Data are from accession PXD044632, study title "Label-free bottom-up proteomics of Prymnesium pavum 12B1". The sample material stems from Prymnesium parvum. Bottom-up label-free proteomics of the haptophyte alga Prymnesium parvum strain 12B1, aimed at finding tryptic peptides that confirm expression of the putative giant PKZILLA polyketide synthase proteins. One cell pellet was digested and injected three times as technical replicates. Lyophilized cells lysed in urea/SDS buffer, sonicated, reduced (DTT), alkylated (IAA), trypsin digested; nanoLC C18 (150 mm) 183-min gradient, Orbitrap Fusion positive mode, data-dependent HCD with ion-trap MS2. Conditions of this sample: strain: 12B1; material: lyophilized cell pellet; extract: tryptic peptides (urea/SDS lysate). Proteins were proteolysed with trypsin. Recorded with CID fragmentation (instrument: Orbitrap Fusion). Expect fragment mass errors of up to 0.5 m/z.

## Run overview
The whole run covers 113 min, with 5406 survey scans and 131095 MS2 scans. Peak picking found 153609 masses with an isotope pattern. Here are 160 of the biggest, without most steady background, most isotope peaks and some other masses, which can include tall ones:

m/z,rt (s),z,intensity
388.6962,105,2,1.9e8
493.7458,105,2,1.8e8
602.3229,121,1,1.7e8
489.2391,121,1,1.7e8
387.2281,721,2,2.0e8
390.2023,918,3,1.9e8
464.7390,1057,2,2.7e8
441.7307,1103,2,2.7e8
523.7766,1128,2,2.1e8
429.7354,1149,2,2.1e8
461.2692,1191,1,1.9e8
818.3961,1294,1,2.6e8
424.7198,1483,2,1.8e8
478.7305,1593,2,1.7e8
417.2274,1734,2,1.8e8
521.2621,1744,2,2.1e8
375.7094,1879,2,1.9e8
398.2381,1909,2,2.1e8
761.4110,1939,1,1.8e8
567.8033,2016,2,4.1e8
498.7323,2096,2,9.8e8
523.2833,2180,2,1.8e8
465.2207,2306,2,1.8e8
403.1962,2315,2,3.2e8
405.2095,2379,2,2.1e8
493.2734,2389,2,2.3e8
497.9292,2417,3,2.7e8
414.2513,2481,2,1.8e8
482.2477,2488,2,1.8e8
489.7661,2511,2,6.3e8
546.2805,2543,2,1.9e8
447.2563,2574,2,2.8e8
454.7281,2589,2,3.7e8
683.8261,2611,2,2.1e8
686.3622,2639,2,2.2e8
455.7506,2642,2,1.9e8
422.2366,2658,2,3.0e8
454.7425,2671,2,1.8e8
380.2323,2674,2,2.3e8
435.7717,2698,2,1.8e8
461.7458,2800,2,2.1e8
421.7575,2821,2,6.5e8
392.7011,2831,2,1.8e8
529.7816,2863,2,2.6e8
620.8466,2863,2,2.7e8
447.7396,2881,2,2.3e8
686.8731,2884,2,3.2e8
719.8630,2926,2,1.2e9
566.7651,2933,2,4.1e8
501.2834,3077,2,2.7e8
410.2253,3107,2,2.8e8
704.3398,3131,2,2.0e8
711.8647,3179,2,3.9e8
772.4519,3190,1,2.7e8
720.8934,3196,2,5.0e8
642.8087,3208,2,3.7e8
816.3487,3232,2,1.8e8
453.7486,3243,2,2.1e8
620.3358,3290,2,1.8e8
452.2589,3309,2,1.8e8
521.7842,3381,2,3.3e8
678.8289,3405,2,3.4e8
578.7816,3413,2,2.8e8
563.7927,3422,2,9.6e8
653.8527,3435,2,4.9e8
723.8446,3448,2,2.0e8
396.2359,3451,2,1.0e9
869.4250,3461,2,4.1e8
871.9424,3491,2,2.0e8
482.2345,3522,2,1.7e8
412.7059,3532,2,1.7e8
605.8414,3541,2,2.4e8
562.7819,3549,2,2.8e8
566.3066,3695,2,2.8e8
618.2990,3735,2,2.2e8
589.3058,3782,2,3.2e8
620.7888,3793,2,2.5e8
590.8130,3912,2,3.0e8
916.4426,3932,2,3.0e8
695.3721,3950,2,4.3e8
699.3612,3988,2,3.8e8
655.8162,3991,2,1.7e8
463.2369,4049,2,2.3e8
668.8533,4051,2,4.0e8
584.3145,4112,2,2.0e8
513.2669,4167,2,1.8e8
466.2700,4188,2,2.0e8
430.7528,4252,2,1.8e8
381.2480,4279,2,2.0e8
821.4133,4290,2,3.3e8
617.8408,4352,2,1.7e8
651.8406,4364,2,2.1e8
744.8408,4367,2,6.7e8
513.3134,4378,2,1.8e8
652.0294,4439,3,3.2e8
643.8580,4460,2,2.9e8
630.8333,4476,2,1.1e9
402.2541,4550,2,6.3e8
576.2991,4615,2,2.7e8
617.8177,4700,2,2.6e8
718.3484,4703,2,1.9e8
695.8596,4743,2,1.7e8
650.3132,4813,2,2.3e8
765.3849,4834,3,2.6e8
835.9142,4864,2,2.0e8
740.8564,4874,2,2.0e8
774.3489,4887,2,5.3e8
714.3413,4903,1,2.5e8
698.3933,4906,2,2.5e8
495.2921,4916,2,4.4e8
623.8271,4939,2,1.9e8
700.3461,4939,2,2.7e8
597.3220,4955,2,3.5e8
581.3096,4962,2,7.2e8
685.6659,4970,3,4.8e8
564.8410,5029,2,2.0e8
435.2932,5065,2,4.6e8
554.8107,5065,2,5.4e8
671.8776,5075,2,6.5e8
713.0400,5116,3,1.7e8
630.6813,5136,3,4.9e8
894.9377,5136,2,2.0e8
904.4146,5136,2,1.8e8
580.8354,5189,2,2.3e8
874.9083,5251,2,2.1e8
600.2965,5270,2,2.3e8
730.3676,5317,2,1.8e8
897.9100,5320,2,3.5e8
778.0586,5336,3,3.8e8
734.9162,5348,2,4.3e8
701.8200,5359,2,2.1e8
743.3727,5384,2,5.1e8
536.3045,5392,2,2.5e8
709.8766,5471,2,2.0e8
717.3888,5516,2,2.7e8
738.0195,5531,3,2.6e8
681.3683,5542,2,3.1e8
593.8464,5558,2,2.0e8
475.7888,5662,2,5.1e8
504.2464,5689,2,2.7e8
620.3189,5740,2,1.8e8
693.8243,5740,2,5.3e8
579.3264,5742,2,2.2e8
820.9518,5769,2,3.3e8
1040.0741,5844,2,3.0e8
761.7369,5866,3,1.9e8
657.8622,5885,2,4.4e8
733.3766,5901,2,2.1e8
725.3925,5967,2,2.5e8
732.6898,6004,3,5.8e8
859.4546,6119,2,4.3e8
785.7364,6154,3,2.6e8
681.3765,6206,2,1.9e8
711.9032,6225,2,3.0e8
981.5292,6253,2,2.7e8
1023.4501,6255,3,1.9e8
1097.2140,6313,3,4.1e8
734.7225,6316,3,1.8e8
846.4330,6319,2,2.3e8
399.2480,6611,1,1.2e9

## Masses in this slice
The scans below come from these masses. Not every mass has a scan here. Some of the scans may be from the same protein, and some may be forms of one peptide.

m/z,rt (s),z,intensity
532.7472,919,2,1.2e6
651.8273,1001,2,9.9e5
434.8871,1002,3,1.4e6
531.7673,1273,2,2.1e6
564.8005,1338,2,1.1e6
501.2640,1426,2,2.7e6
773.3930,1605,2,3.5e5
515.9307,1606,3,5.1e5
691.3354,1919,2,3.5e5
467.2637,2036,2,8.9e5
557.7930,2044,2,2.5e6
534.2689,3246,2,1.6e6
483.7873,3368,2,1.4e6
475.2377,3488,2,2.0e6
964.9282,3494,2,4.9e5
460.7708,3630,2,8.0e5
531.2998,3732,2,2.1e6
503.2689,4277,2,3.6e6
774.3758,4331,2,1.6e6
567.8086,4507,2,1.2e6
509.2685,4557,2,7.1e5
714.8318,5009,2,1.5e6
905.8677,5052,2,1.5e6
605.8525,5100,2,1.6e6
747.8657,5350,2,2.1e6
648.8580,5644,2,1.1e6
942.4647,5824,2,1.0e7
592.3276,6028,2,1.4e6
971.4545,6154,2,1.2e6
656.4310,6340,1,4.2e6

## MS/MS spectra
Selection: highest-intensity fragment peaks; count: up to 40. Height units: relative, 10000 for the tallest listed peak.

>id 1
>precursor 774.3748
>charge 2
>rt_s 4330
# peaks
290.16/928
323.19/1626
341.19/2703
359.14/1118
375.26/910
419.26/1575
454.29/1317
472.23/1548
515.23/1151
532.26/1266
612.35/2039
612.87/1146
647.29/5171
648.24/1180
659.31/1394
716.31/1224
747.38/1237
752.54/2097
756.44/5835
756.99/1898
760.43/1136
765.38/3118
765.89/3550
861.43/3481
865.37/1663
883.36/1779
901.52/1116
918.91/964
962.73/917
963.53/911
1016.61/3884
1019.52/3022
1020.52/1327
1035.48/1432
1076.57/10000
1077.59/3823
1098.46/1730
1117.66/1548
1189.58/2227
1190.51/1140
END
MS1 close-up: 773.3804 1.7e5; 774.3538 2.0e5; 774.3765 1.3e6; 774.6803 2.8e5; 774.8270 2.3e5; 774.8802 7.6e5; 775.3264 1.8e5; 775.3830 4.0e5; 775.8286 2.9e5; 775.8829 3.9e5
Likeliest peptide: ETQIGGTTIDLEDR (prob. 0.99)
From: C2 domain-containing protein (AB1Y20_014132, A0AB34IHM8)
Fragment ions:
* 1076.57 = y10+
* 647.29 = y5+
* 1016.61 = b10+
* 1077.59 = y10+ 13C
* 861.43 = y7+
* 765.38 = precursor-H2O++
* 1019.52 = y9+
* 341.19 = b3-H2O+
* 1189.58 = y11+
* 883.36 = b9-H2O+
* 419.26 = y3+
* 472.23 = b4+
* 659.31 = y12++ or a7+
* 1020.52 = y9+ 13C
* 454.29 = b4-H2O+
* 532.26 = y4+
* 648.24 = y5+ 13C
* 515.23 = y4-NH3+
* 1190.51 = y11+ 13C
* 760.43 = y6+
* 359.14 = b3+
* 901.52 = b9+
* 290.16 = y2+

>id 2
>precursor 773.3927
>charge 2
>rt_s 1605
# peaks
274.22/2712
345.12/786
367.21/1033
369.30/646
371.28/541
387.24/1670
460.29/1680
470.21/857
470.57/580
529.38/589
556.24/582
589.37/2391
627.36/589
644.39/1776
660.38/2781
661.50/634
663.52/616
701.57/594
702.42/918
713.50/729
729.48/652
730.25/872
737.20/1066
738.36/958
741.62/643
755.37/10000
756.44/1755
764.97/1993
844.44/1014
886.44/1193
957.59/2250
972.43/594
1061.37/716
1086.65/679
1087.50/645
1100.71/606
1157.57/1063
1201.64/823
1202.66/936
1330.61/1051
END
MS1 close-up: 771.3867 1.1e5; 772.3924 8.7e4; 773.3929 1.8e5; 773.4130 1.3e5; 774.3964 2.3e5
Likeliest peptide: SKETQQALAEANQK (prob. 0.99)
From: Methyl-accepting transducer domain-containing protein (AB1Y20_018746, A0AB34JTC4)
Fragment ions:
* 755.37 = b7-H2O+
* 660.38 = y6+
* 589.37 = y5+
* 957.59 = b9+
* 460.29 = y4+
* 387.24 = y7++ or b7++
* 886.44 = b8+
* 1157.57 = b11+
* 1330.61 = y12+
* 844.44 = y8+
* 702.42 = b6+
* 730.25 = y13++
* 1201.64 = y11+
* 345.12 = b3+
* 1086.65 = b10+
* 661.50 = y6+ 13C
* 1100.71 = y10+
* 972.43 = y9+
* 556.24 = b5-H2O+
* 371.28 = y3-H2O+

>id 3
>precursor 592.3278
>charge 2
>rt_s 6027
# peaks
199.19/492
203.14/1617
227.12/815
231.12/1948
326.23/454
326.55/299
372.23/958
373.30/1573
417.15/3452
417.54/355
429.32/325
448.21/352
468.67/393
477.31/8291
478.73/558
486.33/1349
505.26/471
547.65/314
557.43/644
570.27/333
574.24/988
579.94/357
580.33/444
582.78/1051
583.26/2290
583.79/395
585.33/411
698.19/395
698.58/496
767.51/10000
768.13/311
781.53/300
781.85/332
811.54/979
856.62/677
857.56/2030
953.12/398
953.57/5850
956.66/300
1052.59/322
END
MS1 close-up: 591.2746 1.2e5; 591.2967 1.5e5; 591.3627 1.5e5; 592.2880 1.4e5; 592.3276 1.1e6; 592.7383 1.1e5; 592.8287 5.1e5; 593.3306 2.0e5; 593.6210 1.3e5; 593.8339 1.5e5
Likeliest peptide: MVWPIALPEK (prob. 0.99)
From: C2 domain-containing protein (AB1Y20_014132, A0AB34IHM8)
Fragment ions:
* 767.51 = y7+
* 477.31 = y8++
* 953.57 = y8+
* 417.15 = b3+
* 583.26 = precursor-H2O++
* 231.12 = b2+
* 203.14 = a2+
* 373.30 = y3+
* 486.33 = y4+
* 811.54 = b7+
* 557.43 = y5+
* 698.58 = b6+
* 1052.59 = y9+

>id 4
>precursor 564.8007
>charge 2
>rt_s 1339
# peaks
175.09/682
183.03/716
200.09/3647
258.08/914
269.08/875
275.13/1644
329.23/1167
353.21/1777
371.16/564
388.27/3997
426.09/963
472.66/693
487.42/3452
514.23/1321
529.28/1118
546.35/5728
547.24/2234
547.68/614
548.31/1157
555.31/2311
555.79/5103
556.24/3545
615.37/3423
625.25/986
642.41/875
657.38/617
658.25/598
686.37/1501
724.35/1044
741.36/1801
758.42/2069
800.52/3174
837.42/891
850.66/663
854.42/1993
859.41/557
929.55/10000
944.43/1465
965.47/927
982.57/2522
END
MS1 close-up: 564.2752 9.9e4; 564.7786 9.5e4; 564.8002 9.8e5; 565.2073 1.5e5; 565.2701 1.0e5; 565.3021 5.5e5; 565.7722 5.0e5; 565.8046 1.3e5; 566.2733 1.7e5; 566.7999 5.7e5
Likeliest peptide: AQENAQVLQK (prob. 0.99)
From: Methyl-accepting transducer domain-containing protein (AB1Y20_018746, A0AB34JTC4)
Fragment ions:
* 929.55 = y8+
* 555.79 = precursor-H2O++
* 388.27 = y3+
* 200.09 = b2+
* 487.42 = y4+
* 615.37 = y5+
* 800.52 = y7+
* 982.57 = b9+
* 854.42 = b8+
* 741.36 = b7+
* 275.13 = y2+
* 686.37 = y6+
* 514.23 = b5+
* 329.23 = b3+
* 529.28 = y9++
* 724.35 = b7-NH3+
* 625.25 = b6-NH3+
* 426.09 = b4-NH3+
* 965.47 = b9-NH3+
* 258.08 = y2-NH3+
* 837.42 = b8-NH3+
* 642.41 = b6+
* 183.03 = b2-NH3+
* 371.16 = y3-NH3+

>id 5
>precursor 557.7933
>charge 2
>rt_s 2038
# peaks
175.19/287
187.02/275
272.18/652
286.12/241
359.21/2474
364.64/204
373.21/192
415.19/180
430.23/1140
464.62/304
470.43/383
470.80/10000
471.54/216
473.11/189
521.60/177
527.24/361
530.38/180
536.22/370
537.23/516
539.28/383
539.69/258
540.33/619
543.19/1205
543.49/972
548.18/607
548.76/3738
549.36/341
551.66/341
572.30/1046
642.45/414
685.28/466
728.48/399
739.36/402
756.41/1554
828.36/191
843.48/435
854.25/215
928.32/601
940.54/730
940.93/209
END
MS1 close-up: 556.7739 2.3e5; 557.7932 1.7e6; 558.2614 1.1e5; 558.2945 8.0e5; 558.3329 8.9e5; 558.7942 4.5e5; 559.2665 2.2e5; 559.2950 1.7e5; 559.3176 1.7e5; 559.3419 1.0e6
Likeliest peptide: SSPSNVIASPR (prob. 0.99)
From: PH domain-containing protein (AB1Y20_012055, A0AB34IN20)
Fragment ions:
* 470.80 = y9++
* 548.76 = precursor-H2O++
* 359.21 = b4+ or y3+
* 756.41 = y7+ or b8+
* 543.19 = y5+
* 430.23 = y4+
* 572.30 = b6+
* 685.28 = b7+
* 642.45 = y6+
* 728.48 = a8+

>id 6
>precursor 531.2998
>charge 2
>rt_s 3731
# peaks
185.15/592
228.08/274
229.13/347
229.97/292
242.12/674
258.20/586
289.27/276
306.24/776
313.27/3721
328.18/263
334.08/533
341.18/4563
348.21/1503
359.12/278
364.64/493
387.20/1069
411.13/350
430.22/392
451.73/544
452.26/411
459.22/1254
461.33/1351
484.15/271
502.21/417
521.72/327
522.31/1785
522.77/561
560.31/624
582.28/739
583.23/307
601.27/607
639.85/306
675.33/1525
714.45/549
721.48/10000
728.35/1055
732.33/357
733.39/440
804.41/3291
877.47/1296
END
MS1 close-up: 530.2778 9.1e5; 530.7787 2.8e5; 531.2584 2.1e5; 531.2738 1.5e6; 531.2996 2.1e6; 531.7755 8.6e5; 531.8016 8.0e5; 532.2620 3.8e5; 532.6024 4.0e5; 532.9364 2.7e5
Likeliest peptide: LAGVPSTFAAK (prob. 0.90)
From: PH domain-containing protein (AB1Y20_012055, A0AB34IN20)
Fragment ions:
* 721.48 = y7+
* 341.18 = b4+
* 522.31 = precursor-H2O++
* 877.47 = y9+
* 242.12 = b3+
* 185.15 = b2+
* 289.27 = y3+

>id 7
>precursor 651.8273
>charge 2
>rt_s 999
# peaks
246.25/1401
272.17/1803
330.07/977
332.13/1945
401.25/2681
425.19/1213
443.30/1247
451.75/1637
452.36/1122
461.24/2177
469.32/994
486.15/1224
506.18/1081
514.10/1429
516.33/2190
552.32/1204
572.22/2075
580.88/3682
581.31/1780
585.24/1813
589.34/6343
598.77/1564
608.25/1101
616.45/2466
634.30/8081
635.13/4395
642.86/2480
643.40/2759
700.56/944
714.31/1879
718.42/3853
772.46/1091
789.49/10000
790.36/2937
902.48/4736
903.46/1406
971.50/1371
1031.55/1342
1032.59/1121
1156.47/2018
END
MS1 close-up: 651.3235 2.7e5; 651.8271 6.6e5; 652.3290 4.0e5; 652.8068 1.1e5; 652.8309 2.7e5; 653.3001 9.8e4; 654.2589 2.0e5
Likeliest peptide: AAEELAEKENAK (prob. 0.99)
From: a variant or close relative of Methyl-accepting transducer domain-containing protein (AB1Y20_018746, A0AB34JTC4)
Fragment ions:
* 789.49 = y7+
* 589.34 = y5+
* 902.48 = y8+
* 718.42 = y6+
* 580.88 = y10++
* 790.36 = y7+ 13C
* 401.25 = b4+
* 642.86 = precursor-H2O++
* 616.45 = y11++
* 516.33 = y9++
* 461.24 = y4+
* 1156.47 = b11+
* 332.13 = y3+
* 714.31 = b7+
* 585.24 = b6+
* 272.17 = b3+
* 451.75 = y8++
* 903.46 = y8+ 13C
* 971.50 = b9+
* 1031.55 = y9+
* 1032.59 = y9+ 13C

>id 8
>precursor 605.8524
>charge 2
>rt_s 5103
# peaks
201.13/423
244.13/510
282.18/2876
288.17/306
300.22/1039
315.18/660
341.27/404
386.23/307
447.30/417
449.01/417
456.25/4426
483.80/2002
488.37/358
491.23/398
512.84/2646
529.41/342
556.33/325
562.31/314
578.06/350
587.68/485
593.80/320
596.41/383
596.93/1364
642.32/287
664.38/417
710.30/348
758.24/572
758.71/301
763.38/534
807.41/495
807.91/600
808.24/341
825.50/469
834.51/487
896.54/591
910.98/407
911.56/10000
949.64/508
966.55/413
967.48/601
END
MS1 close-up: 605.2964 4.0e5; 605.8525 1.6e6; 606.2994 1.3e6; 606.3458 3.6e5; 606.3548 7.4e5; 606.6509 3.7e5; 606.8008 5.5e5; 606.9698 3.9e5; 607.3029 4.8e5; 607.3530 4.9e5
Likeliest peptide: VSLPGDLTLAPK (prob. 0.99)
From: C2 domain-containing protein (AB1Y20_014132, A0AB34IHM8)
Fragment ions:
* 911.56 = y9+
* 456.25 = y9++
* 282.18 = b3-H2O+
* 512.84 = y10++
* 596.93 = precursor-H2O++
* 300.22 = b3+
* 315.18 = y3+
* 967.48 = b10+
* 896.54 = b9+
* 244.13 = y2+
* 949.64 = b10-H2O+
* 664.38 = b7-H2O+
* 529.41 = y5+
* 556.33 = y11++

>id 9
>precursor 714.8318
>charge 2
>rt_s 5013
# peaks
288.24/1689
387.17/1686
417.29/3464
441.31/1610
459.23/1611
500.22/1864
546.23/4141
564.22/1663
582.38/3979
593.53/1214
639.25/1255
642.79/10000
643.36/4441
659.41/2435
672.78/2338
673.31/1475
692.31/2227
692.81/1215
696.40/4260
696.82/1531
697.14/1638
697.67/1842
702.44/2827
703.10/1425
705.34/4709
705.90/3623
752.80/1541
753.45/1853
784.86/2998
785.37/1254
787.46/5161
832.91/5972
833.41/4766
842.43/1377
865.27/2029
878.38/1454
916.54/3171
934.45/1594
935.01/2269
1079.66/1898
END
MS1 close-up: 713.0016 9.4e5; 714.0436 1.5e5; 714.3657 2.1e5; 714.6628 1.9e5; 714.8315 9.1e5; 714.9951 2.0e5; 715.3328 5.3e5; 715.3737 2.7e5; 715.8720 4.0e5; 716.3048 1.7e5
Likeliest peptide: EGYYEQLEEIR (prob. 0.99)
From: C2 domain-containing protein (AB1Y20_014132, A0AB34IHM8)
Fragment ions:
* 787.46 = y6+
* 705.34 = precursor-H2O++
* 546.23 = y4+
* 417.29 = y3+
* 916.54 = y7+
* 659.41 = y5+
* 1079.66 = y8+
* 288.24 = y2+
* 459.23 = y7++

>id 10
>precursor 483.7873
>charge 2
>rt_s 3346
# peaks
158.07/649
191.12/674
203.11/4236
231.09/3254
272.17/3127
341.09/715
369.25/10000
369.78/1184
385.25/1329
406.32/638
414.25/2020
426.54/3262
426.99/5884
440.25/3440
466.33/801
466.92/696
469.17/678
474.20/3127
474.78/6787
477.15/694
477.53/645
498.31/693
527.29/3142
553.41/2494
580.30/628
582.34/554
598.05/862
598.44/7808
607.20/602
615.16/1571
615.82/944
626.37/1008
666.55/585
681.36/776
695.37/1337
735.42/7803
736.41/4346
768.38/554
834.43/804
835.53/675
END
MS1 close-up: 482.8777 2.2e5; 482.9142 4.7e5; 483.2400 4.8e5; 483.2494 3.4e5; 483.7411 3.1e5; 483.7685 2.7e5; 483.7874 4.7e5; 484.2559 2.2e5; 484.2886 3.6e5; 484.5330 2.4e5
Likeliest peptide: SAAALLAPPR (prob. 0.99)
From: PH domain-containing protein (AB1Y20_012055, A0AB34IN20)
Fragment ions:
* 369.25 = y3+
* 598.44 = b7+
* 474.78 = precursor-H2O++
* 440.25 = y4+
* 527.29 = b6+
* 272.17 = y2+
* 553.41 = y5+
* 414.25 = b5+
* 695.37 = b8+
* 158.07 = y1-NH3+
* 580.30 = b7-H2O+
* 666.55 = y6+

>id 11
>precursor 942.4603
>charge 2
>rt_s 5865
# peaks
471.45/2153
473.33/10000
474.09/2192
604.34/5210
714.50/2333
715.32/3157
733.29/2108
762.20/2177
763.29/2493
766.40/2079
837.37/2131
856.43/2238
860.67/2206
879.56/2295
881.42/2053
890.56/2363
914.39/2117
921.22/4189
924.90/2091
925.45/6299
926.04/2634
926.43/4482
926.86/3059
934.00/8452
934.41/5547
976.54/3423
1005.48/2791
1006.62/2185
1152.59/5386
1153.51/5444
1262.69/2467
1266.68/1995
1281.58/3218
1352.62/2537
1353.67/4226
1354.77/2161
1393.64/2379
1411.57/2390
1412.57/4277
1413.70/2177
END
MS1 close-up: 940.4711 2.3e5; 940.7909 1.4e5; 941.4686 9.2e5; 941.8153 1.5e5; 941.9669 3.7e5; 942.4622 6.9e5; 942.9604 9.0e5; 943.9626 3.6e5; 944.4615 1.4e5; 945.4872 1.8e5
Likeliest peptide: FVADVSIFDGTQMPAGTK (prob. 0.90)
From: PB1 domain-containing protein (AB1Y20_000513, A0AB34KAM6)
Fragment ions:
* 473.33 = y5+
* 1152.59 = y11+
* 604.34 = y6+
* 976.54 = b9-H2O+
* 1005.48 = y10+
* 1352.62 = y13+
* 1262.69 = b12-H2O+
* 1411.57 = b13+
* 1393.64 = b13-H2O+
* 890.56 = y9+
* 714.50 = b7-H2O+
* 879.56 = b8+
* 1006.62 = y10+ 13C

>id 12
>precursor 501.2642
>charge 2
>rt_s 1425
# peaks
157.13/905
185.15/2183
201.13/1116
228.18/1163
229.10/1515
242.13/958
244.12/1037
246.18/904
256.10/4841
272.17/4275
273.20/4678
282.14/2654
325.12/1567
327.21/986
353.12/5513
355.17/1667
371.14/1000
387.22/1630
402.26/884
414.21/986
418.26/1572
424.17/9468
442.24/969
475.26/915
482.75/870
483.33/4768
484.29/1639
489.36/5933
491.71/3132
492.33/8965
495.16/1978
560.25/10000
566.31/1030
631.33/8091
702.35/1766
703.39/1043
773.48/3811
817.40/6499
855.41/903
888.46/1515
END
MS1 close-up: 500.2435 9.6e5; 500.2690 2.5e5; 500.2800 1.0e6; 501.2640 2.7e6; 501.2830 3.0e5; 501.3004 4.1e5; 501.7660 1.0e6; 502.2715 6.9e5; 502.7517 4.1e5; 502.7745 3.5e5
Likeliest peptide: EVAAAAAEAAK (prob. 0.99)
From: Methyl-accepting transducer domain-containing protein (AB1Y20_018746, A0AB34JTC4)
Fragment ions:
* 560.25 = y6+
* 424.17 = b5-H2O+
* 492.33 = precursor-H2O++
* 631.33 = y7+
* 489.36 = y5+
* 353.12 = b4-H2O+
* 272.17 = a3+
* 773.48 = y9+
* 282.14 = b3-H2O+
* 495.16 = b6-H2O+
* 702.35 = y8+
* 387.22 = y9++
* 418.26 = y4+
* 229.10 = b2+
* 201.13 = a2+ or y2-NH3+
* 703.39 = y8+ 13C
* 566.31 = b7-H2O+
* 371.14 = b4+
* 414.21 = a5+
* 442.24 = b5+
* 855.41 = b10+

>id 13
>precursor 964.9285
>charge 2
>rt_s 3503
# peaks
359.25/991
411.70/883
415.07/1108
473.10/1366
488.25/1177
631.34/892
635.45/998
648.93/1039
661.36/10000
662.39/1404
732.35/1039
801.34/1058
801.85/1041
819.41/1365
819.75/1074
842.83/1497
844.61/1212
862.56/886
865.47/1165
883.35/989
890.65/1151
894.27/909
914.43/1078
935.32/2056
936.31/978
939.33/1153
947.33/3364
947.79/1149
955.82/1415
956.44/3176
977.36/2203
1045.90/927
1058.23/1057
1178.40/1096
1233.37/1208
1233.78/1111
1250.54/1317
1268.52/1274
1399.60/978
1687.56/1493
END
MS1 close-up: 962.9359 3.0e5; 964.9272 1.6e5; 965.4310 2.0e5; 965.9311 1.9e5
Likeliest peptide: QISTTC[+57.0215]NFSASAPSAAC[+57.0215]R (prob. 0.90)
From: Carboxypeptidase (AB1Y20_020105, A0AB34JW57)
Fragment ions:
* 661.36 = y6+
* 977.36 = y10+
* 935.32 = b8-NH3+
* 1687.56 = y16+
* 955.82 = precursor-H2O++
* 662.39 = y6+ 13C
* 819.41 = y8+
* 1250.54 = b12-H2O+
* 1268.52 = b12+
* 844.61 = y16++
* 890.65 = y9+
* 801.34 = y8-H2O+ or y15++
* 732.35 = y7+
* 936.31 = b8-NH3+ 13C

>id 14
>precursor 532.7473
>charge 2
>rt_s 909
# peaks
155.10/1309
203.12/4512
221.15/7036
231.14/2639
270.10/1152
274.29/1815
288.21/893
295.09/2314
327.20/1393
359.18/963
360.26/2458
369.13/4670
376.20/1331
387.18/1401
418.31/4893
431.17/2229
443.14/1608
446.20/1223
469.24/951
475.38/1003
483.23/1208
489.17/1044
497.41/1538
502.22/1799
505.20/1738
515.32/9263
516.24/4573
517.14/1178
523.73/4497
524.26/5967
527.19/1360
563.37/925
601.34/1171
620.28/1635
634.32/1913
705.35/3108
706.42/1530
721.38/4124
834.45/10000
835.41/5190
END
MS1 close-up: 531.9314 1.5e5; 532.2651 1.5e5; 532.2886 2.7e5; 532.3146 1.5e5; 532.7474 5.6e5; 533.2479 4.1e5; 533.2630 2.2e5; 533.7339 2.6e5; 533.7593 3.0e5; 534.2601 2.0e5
Likeliest peptide: VMEAEETQK (prob. 0.99)
From: Methyl-accepting transducer domain-containing protein (AB1Y20_018746, A0AB34JTC4)
Fragment ions:
* 834.45 = y7+
* 835.41 = y7+ 13C
* 203.12 = a2+
* 523.73 = precursor-H2O++
* 705.35 = y6+
* 231.14 = b2+
* 360.26 = b3+
* 431.17 = b4+
* 634.32 = y5+
* 505.20 = y4+
* 706.42 = y6+ 13C
* 376.20 = y3+
* 483.23 = y8++
* 359.18 = y3-NH3+

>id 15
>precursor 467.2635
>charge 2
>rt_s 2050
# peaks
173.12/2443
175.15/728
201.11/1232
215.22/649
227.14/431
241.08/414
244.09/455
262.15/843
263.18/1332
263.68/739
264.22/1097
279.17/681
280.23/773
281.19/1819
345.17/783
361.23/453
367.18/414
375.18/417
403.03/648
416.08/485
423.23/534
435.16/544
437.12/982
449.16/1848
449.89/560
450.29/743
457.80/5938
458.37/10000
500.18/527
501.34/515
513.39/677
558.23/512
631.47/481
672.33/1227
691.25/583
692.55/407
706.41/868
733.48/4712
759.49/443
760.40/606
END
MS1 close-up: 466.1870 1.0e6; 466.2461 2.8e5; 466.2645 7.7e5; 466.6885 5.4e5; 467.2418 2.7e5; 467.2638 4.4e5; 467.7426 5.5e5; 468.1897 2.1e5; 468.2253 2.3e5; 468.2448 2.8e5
Likeliest peptide: SISSTITPK (prob. 0.80); else something unlisted (prob. 0.20)
From: Methyl-accepting transducer domain-containing protein (AB1Y20_018746, A0AB34JTC4), if the peptide is right
Fragment ions:
* 457.80 = precursor-H2O++
* 733.48 = y7+
* 173.12 = a2+
* 201.11 = b2+
* 672.33 = b7-H2O+
* 345.17 = y3+
* 280.23 = y5++
* 244.09 = y2+
* 759.49 = a8+
* 227.14 = y2-NH3+
* 375.18 = b4+

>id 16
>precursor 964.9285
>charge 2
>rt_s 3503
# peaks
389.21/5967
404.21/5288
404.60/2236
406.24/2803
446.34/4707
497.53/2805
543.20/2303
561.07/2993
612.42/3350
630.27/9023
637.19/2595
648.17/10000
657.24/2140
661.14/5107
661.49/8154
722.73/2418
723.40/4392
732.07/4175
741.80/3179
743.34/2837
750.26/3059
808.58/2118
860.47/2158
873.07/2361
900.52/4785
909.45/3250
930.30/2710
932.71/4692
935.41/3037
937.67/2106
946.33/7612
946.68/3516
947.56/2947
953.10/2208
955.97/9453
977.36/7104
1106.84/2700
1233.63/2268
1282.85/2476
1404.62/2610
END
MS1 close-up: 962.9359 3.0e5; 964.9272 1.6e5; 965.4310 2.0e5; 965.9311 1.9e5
Same precursor as scan 13 and at about the same time. Shared peaks include that scan's y6+, y7+ and y10+.
Likeliest peptide: QISTTC[+57.0215]NFSASAPSAAC[+57.0215]R (prob. 0.90)
From: Carboxypeptidase (AB1Y20_020105, A0AB34JW57)
Fragment ions:
* 955.97 = precursor-H2O++
* 661.49 = y6+
* 977.36 = y10+
* 732.07 = y7+
* 750.26 = y14++
* 935.41 = b8-NH3+
* 406.24 = y3+

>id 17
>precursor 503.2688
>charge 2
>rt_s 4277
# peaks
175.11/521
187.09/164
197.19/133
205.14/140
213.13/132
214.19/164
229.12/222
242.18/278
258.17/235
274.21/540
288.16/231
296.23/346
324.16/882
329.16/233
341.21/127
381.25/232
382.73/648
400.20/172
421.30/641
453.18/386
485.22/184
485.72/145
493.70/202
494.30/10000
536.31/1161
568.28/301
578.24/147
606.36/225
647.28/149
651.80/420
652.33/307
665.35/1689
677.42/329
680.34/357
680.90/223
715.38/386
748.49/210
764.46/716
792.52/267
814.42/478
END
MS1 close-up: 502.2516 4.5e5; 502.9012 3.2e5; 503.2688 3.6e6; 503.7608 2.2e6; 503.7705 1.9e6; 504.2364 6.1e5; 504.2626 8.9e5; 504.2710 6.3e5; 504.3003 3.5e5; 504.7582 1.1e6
Likeliest peptide: QLVEDFVR (prob. 0.90)
Fragment ions:
* 494.30 = precursor-H2O++
* 665.35 = y5+
* 536.31 = y4+
* 324.16 = b3-NH3+ or y5-H2O++
* 764.46 = y6+
* 382.73 = y6++
* 421.30 = y3+
* 274.21 = y2+
* 175.11 = y1+
* 814.42 = b7-NH3+
* 715.38 = b6-NH3+
* 453.18 = b4-NH3+
* 568.28 = b5-NH3+
* 242.18 = b2+
* 214.19 = a2+
* 341.21 = b3+

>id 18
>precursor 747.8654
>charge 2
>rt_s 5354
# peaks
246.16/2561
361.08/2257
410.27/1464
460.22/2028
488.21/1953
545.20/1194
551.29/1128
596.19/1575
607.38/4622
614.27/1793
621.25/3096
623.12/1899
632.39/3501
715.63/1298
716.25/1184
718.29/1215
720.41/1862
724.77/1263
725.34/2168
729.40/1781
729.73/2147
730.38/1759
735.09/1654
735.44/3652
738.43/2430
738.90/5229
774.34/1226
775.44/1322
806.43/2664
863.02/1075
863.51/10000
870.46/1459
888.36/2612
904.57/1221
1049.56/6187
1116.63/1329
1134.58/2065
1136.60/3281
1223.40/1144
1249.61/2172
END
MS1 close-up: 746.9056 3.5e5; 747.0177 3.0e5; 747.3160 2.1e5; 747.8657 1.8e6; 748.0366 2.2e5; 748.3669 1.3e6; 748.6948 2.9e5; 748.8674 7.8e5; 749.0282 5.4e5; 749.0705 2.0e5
Likeliest peptide: LSASSWGAQFVDAR (prob. 0.99)
From: PH domain-containing protein (AB1Y20_012055, A0AB34IN20)
Fragment ions:
* 863.51 = y8+
* 1049.56 = y9+
* 738.90 = precursor-H2O++
* 607.38 = y5+
* 735.44 = y6+
* 632.39 = b6+
* 1136.60 = y10+
* 806.43 = y7+
* 888.36 = b9+
* 246.16 = y2+
* 361.08 = y3+
* 1249.61 = b12+
* 1134.58 = b11+
* 460.22 = y4+
* 614.27 = b6-H2O+
* 870.46 = b9-H2O+
* 1116.63 = b11-H2O+
* 718.29 = y6-NH3+

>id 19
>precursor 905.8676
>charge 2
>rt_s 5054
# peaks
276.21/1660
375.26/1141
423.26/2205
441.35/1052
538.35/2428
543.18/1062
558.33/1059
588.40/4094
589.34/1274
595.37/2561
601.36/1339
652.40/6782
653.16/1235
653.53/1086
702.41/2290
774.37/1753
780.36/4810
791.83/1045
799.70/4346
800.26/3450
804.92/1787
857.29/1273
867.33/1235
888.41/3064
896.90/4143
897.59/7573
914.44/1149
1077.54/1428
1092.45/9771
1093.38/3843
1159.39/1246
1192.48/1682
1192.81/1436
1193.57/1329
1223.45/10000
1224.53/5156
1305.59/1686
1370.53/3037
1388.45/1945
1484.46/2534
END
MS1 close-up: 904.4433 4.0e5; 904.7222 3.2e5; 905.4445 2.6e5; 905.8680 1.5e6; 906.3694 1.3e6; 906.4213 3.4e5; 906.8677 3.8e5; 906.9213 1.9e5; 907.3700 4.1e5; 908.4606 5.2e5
Likeliest peptide: unidentified

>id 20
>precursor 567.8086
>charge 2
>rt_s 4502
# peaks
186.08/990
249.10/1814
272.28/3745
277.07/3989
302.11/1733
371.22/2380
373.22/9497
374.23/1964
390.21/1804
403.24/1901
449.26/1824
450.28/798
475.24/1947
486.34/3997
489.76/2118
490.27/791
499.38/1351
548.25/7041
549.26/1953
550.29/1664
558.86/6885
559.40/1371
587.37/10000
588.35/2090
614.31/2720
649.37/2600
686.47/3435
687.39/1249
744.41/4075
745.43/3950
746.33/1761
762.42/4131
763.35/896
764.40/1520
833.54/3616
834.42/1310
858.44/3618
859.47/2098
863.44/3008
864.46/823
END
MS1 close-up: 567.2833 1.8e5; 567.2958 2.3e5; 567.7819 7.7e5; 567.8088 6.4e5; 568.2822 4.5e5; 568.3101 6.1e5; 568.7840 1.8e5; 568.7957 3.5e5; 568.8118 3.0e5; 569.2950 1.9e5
Likeliest peptide: SDVFVTITPR (prob. 0.99)
From: C2 domain-containing protein (AB1Y20_014132, A0AB34IHM8)
Fragment ions:
* 587.37 = y5+
* 373.22 = y3+
* 548.25 = b5+
* 558.86 = precursor-H2O++
* 762.42 = b7+
* 744.41 = b7-H2O+
* 486.34 = y4+
* 272.28 = y2+
* 833.54 = y7+
* 686.47 = y6+
* 863.44 = b8+
* 649.37 = b6+
* 588.35 = y5+ 13C
* 374.23 = y3+ 13C
* 549.26 = b5+ 13C
* 449.26 = b4+
* 302.11 = b3+
* 834.42 = y7+ 13C
* 687.39 = y6+ 13C
* 186.08 = b2-NH3+
* 763.35 = b7+ 13C
* 864.46 = b8+ 13C

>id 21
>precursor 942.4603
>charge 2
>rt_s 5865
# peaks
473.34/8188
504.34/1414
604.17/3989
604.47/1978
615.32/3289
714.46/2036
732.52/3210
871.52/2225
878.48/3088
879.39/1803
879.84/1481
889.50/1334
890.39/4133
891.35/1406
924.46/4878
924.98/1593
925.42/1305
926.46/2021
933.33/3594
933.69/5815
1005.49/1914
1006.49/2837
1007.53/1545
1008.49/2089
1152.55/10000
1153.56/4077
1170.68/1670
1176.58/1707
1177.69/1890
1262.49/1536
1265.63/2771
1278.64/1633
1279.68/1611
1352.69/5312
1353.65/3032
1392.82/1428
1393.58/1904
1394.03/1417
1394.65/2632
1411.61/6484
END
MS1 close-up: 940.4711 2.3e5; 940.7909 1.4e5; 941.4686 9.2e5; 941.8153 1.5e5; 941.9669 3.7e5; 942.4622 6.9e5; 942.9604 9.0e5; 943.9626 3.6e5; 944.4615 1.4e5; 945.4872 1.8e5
Same precursor as scan 11 and at about the same time. The peaks in common include scan 11's b13+, y5+, y6+, y9+, y10+, y11+ and y13+.
Likeliest peptide: FVADVSIFDGTQMPAGTK (prob. 0.90)
From: PB1 domain-containing protein (AB1Y20_000513, A0AB34KAM6)
Fragment ions:
* 1152.55 = y11+
* 473.34 = y5+
* 1411.61 = b13+
* 933.69 = precursor-H2O++
* 1352.69 = y13+
* 890.39 = y9+
* 1153.56 = y11+ 13C
* 604.17 = y6+
* 732.52 = y7+ or b7+
* 1353.65 = y13+ 13C
* 1265.63 = y12+
* 1394.65 = b13-NH3+
* 714.46 = b7-H2O+ or y7-H2O+
* 1005.49 = y10+
* 1393.58 = b13-H2O+
* 1262.49 = b12-H2O+
* 504.34 = a5+
* 891.35 = y9+ 13C

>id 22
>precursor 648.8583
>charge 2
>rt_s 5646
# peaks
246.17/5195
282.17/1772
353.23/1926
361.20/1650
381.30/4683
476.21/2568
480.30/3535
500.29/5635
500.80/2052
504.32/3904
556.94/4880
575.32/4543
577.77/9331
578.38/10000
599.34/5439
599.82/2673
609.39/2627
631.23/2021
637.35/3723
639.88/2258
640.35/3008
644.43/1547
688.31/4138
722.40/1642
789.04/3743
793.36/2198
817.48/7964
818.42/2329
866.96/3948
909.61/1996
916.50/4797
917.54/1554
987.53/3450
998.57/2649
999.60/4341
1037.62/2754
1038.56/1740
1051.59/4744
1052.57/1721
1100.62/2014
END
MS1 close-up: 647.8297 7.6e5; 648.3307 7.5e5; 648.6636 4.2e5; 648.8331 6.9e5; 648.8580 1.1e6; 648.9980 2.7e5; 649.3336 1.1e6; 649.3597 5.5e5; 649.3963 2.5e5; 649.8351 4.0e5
Likeliest peptide: VPLAVEIVDDAR (prob. 0.99)
From: PH domain-containing protein (AB1Y20_012055, A0AB34IN20)
Fragment ions:
* 817.48 = y7+
* 599.34 = y11++
* 246.17 = y2+
* 916.50 = y8+
* 1051.59 = b10+
* 381.30 = b4+
* 575.32 = y5+
* 688.31 = y6+
* 480.30 = b5+
* 987.53 = y9+
* 640.35 = precursor-H2O++
* 609.39 = b6+
* 476.21 = y4+
* 818.42 = y7+ 13C
* 1100.62 = y10+
* 353.23 = a4+
* 282.17 = a3+
* 1052.57 = b10+ 13C
* 361.20 = y3+
* 722.40 = b7+
* 917.54 = y8+ 13C

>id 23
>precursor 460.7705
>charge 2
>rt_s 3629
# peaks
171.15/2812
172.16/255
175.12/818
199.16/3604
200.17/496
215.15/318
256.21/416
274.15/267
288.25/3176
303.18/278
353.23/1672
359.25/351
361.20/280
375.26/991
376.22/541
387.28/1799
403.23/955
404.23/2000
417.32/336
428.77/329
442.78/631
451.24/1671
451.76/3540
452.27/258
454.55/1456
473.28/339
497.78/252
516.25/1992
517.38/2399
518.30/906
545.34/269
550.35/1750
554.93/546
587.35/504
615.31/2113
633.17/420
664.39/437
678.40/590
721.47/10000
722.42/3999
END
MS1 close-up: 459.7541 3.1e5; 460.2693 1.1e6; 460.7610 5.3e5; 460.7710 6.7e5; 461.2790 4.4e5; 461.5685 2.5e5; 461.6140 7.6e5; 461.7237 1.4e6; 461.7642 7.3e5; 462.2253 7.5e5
Likeliest peptide: unknown

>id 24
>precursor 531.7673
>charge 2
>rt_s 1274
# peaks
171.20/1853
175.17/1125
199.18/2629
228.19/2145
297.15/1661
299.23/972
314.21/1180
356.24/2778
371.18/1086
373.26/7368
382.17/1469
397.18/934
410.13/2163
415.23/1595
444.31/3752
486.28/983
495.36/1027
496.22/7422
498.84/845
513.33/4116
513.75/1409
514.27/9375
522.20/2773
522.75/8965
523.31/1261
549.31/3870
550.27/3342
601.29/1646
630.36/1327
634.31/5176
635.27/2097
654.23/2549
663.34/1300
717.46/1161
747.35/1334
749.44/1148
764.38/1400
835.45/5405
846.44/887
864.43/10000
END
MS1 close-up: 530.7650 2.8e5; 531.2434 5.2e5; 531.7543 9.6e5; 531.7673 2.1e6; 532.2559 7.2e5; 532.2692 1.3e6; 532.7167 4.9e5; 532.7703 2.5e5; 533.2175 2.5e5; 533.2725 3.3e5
Likeliest peptide: VVDTVGTEDK (prob. 0.90)
From: ATP-dependent RNA helicase (AB1Y20_021998, A0AB34JFV0)
Fragment ions:
* 864.43 = y8+
* 514.27 = b5+
* 522.75 = precursor-H2O++
* 496.22 = b5-H2O+
* 549.31 = y5+
* 199.18 = b2+
* 171.20 = a2+
* 415.23 = b4+
* 630.36 = y6-H2O+
* 314.21 = b3+
* 749.44 = y7+
* 486.28 = a5+
* 397.18 = b4-H2O+
* 846.44 = y8-H2O+

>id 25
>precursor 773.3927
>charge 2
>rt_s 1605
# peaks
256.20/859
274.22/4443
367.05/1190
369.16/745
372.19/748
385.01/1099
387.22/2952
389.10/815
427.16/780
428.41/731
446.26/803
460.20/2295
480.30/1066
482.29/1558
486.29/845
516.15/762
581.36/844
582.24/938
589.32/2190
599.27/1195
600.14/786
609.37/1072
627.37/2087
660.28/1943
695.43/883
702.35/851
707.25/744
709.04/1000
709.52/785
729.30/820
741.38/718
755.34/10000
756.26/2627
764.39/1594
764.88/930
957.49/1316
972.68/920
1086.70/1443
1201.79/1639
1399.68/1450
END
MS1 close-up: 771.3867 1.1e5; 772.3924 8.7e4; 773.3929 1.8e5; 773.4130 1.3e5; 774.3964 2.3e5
Same precursor as scan 2 and at about the same time. Recurring here: that scan's b6+, b9+, b10+, y4+, y5+, y6+, y9+ and y11+.
Likeliest peptide: SKETQQALAEANQK (prob. 0.99)
From: Methyl-accepting transducer domain-containing protein (AB1Y20_018746, A0AB34JTC4)
Fragment ions:
* 755.34 = b7-H2O+
* 387.22 = y7++ or b7++
* 756.26 = b7-H2O+ 13C
* 460.20 = y4+
* 589.32 = y5+
* 660.28 = y6+
* 1201.79 = y11+
* 764.39 = precursor-H2O++
* 1399.68 = b13+
* 1086.70 = b10+
* 957.49 = b9+
* 972.68 = y9+
* 702.35 = b6+
* 389.10 = y3+
* 446.26 = b4+
* 372.19 = y3-NH3+

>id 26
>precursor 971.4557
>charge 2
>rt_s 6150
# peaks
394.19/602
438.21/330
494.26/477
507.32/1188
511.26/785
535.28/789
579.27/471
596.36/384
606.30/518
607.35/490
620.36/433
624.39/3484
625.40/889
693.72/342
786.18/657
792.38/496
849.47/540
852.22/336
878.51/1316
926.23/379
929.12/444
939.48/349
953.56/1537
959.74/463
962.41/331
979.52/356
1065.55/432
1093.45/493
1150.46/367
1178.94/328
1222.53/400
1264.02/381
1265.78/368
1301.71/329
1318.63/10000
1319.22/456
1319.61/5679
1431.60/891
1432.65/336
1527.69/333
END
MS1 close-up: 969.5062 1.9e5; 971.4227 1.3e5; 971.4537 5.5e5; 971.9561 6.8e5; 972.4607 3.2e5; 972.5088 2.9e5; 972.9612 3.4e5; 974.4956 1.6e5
Likeliest peptide: DAPNLLPGADWGDTC[+57.0215]IAR (prob. 0.90)
From: C2 domain-containing protein (AB1Y20_014132, A0AB34IHM8)
Fragment ions:
* 1318.63 = y12+
* 624.39 = b6+
* 878.51 = y16++
* 1431.60 = y13+
* 625.40 = b6+ 13C
* 511.26 = b5+
* 849.47 = b9+
* 606.30 = b6-H2O+
* 792.38 = y7+
* 1093.45 = y9+
* 494.26 = b5-NH3+
* 620.36 = y5+
* 596.36 = a6+
* 1150.46 = b11+
* 1432.65 = y13+ 13C
* 1527.69 = y14-NH3+
* 1301.71 = y12-NH3+

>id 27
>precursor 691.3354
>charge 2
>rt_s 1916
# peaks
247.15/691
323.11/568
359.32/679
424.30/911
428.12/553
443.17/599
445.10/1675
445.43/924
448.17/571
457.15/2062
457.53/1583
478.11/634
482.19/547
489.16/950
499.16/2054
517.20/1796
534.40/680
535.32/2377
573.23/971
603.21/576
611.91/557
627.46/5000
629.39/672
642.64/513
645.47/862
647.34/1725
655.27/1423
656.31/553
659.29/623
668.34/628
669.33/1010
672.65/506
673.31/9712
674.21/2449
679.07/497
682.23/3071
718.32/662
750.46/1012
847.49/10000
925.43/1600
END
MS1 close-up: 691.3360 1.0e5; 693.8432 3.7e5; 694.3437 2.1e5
Likeliest peptide: ADSSSSPPPVPNAR (prob. 0.90)
From: WW domain-containing protein (AB1Y20_001600, A0AB34KD11)
Fragment ions:
* 847.49 = y8+
* 682.23 = precursor-H2O++
* 535.32 = b6+
* 457.15 = y4+
* 517.20 = b6-H2O+
* 925.43 = b10+
* 750.46 = y7+
* 424.30 = y8++
* 448.17 = b5+

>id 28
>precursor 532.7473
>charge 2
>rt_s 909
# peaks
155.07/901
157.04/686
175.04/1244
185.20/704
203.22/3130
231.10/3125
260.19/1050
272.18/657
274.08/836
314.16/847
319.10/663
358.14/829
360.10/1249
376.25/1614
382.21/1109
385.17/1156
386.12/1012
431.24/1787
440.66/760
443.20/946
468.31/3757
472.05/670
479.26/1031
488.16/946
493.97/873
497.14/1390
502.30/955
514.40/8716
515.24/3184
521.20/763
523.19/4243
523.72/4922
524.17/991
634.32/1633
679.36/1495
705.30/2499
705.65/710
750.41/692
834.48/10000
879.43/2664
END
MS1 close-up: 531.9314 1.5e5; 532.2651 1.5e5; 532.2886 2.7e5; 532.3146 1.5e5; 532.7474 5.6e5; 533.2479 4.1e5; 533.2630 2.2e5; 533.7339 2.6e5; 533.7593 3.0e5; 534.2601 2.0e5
The same precursor as scan 14 and at about the same time. The peaks in common include scan 14's b2+, b3+, b4+, y3+, y5+, y6+ and y7+.
Likeliest peptide: VMEAEETQK (prob. 0.99)
From: Methyl-accepting transducer domain-containing protein (AB1Y20_018746, A0AB34JTC4)
Fragment ions:
* 834.48 = y7+
* 523.72 = precursor-H2O++
* 203.22 = a2+
* 231.10 = b2+
* 705.30 = y6+
* 431.24 = b4+
* 634.32 = y5+
* 376.25 = y3+
* 360.10 = b3+
* 488.16 = y4-NH3+
* 358.14 = y3-H2O+

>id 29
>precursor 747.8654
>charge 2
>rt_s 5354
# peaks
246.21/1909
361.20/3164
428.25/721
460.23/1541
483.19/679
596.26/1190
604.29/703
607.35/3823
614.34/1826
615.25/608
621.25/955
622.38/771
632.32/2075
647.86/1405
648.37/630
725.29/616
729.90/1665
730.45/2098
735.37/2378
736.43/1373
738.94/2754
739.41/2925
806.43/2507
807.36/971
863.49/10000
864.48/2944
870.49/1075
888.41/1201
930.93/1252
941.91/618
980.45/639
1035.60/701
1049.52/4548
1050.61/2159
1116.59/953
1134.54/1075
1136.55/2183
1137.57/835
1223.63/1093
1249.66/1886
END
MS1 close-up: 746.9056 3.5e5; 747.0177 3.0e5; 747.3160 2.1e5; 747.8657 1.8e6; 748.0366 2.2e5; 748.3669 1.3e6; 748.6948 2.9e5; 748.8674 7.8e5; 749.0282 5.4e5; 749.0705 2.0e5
Same precursor as scan 18 and at about the same time. The peaks in common include scan 18's y3+, y4+, y5+, y6+, y7+, y8+, y9+ and y10+.
Likeliest peptide: LSASSWGAQFVDAR (prob. 0.99)
From: PH domain-containing protein (AB1Y20_012055, A0AB34IN20)
Fragment ions:
* 863.49 = y8+
* 1049.52 = y9+
* 607.35 = y5+
* 361.20 = y3+
* 864.48 = y8+ 13C
* 738.94 = precursor-H2O++
* 806.43 = y7+
* 735.37 = y6+
* 1136.55 = y10+
* 1050.61 = y9+ 13C
* 632.32 = b6+
* 246.21 = y2+
* 1249.66 = b12+
* 614.34 = b6-H2O+
* 460.23 = y4+
* 647.86 = y12++
* 736.43 = y6+ 13C
* 888.41 = b9+
* 1223.63 = y11+
* 870.49 = b9-H2O+
* 1134.54 = b11+
* 807.36 = y7+ 13C
* 1116.59 = b11-H2O+
* 1137.57 = y10+ 13C
* 428.25 = b5-H2O+
* 604.29 = a6+
* 1035.60 = b10+

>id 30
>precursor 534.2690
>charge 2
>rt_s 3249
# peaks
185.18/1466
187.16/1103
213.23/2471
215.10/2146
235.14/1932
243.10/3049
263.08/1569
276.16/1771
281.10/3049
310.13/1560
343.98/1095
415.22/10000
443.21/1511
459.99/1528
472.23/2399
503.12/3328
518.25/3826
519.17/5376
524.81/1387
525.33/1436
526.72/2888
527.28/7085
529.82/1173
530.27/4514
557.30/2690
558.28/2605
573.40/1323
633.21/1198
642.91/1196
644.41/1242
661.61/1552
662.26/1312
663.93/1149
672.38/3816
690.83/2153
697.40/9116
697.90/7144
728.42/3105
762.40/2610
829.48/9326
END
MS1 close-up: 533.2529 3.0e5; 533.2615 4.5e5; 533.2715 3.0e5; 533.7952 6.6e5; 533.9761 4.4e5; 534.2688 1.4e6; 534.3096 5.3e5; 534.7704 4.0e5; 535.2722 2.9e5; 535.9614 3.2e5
Likeliest peptide: unknown

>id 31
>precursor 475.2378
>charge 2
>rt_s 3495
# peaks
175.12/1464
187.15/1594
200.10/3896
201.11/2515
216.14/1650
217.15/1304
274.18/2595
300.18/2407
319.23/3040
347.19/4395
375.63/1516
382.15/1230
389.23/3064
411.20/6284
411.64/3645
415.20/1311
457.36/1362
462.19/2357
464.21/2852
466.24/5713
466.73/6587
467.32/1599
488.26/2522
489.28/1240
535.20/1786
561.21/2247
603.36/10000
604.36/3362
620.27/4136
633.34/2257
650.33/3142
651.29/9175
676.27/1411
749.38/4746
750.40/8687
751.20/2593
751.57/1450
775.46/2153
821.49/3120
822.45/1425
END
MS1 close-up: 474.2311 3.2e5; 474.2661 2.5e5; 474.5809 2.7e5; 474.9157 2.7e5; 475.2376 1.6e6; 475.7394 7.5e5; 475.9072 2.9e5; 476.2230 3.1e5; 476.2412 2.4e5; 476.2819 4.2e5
Likeliest peptide: GAAFDVDVR (prob. 0.99)
From: PH domain-containing protein (AB1Y20_012055, A0AB34IN20)
Fragment ions:
* 603.36 = y5+
* 750.40 = y6+
* 411.20 = y7++
* 466.24 = precursor-H2O++
* 347.19 = b4+
* 200.10 = b3+
* 604.36 = y5+ 13C
* 821.49 = y7+
* 389.23 = y3+
* 274.18 = y2+
* 751.20 = y6+ 13C
* 488.26 = y4+
* 462.19 = b5+
* 561.21 = b6+
* 775.46 = b8+
* 375.63 = y6++
* 175.12 = y1+
* 822.45 = y7+ 13C
* 676.27 = b7+

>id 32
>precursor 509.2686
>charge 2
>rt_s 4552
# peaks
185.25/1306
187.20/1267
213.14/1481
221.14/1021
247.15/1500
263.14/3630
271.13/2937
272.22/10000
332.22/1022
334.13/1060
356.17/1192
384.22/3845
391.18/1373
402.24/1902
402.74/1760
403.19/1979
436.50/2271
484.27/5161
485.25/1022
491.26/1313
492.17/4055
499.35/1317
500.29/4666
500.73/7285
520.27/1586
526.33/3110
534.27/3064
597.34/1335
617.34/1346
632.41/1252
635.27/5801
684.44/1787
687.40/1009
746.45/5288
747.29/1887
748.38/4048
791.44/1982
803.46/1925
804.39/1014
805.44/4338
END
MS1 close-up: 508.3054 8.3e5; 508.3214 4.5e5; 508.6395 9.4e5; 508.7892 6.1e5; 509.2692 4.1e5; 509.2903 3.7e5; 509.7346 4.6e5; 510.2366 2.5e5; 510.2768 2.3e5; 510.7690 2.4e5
Likeliest peptide: YGLSLPDPR (prob. 0.90)
From: C2 domain-containing protein (AB1Y20_014132, A0AB34IHM8)
Fragment ions:
* 272.22 = y2+
* 746.45 = b7+
* 484.27 = y4+
* 500.29 = precursor-H2O++
* 534.27 = b5+
* 403.19 = b4-H2O+
* 747.29 = b7+ 13C
* 684.44 = y6+
* 597.34 = y5+
* 334.13 = b3+
* 485.25 = y4+ 13C
* 221.14 = b2+

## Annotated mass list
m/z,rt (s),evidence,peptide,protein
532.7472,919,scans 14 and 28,VMEAEETQK,Methyl-accepting transducer domain-containing protein (A0AB34JTC4)
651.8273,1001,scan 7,AAEELAEKENAK,a variant or close relative of Methyl-accepting transducer domain-containing protein (A0AB34JTC4)
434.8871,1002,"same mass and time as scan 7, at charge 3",AAEELAEKENAK,a variant or close relative of Methyl-accepting transducer domain-containing protein (A0AB34JTC4)
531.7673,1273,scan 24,VVDTVGTEDK,ATP-dependent RNA helicase (A0AB34JFV0)
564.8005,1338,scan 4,AQENAQVLQK,Methyl-accepting transducer domain-containing protein (A0AB34JTC4)
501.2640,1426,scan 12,EVAAAAAEAAK,Methyl-accepting transducer domain-containing protein (A0AB34JTC4)
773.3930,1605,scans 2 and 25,SKETQQALAEANQK,Methyl-accepting transducer domain-containing protein (A0AB34JTC4)
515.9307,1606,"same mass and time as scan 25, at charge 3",SKETQQALAEANQK,Methyl-accepting transducer domain-containing protein (A0AB34JTC4)
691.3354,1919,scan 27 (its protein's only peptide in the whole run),ADSSSSPPPVPNAR,WW domain-containing protein (A0AB34KD11) (rests on one peptide)
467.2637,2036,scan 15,SISSTITPK (uncertain),"Methyl-accepting transducer domain-containing protein (A0AB34JTC4), if the peptide is right"
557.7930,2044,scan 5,SSPSNVIASPR,PH domain-containing protein (A0AB34IN20)
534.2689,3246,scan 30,unlabelled,-
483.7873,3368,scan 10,SAAALLAPPR,PH domain-containing protein (A0AB34IN20)
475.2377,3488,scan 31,GAAFDVDVR,PH domain-containing protein (A0AB34IN20)
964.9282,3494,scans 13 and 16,QISTTC[+57.0215]NFSASAPSAAC[+57.0215]R,Carboxypeptidase (A0AB34JW57)
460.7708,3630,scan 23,unlabelled,-
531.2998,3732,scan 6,LAGVPSTFAAK,PH domain-containing protein (A0AB34IN20)
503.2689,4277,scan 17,QLVEDFVR,-
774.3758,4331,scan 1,ETQIGGTTIDLEDR,C2 domain-containing protein (A0AB34IHM8)
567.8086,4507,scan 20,SDVFVTITPR,C2 domain-containing protein (A0AB34IHM8)
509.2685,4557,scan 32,YGLSLPDPR,C2 domain-containing protein (A0AB34IHM8)
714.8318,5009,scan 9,EGYYEQLEEIR,C2 domain-containing protein (A0AB34IHM8)
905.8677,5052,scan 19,unlabelled,-
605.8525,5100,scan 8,VSLPGDLTLAPK,C2 domain-containing protein (A0AB34IHM8)
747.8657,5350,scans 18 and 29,LSASSWGAQFVDAR,PH domain-containing protein (A0AB34IN20)
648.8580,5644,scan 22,VPLAVEIVDDAR,PH domain-containing protein (A0AB34IN20)
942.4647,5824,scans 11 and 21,FVADVSIFDGTQMPAGTK,PB1 domain-containing protein (A0AB34KAM6)
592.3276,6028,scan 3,MVWPIALPEK,C2 domain-containing protein (A0AB34IHM8)
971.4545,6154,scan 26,DAPNLLPGADWGDTC[+57.0215]IAR,C2 domain-containing protein (A0AB34IHM8)
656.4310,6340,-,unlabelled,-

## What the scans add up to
- Scans 1, 3, 8, 9, 20, 26 and 32: 7 peptides of C2 domain-containing protein (AB1Y20_014132, A0AB34IHM8). These scans cover residues 194-202, 398-408, 560-571, 591-608, 1105-1118, 1206-1215 and 1241-1250 of its 1393 residues.
- Scans 2, 4, 7, 12, 14, 25 and 28: 5 peptides of Methyl-accepting transducer domain-containing protein (AB1Y20_018746, A0AB34JTC4) or of its close relatives. Scan 15 may belong here too.
- Scans 5, 6, 10, 18, 22, 29 and 31: 6 peptides of PH domain-containing protein (AB1Y20_012055, A0AB34IN20). These scans cover residues 102-112, 166-176, 502-511, 696-704, 734-745 and 804-817 of its 1044 residues.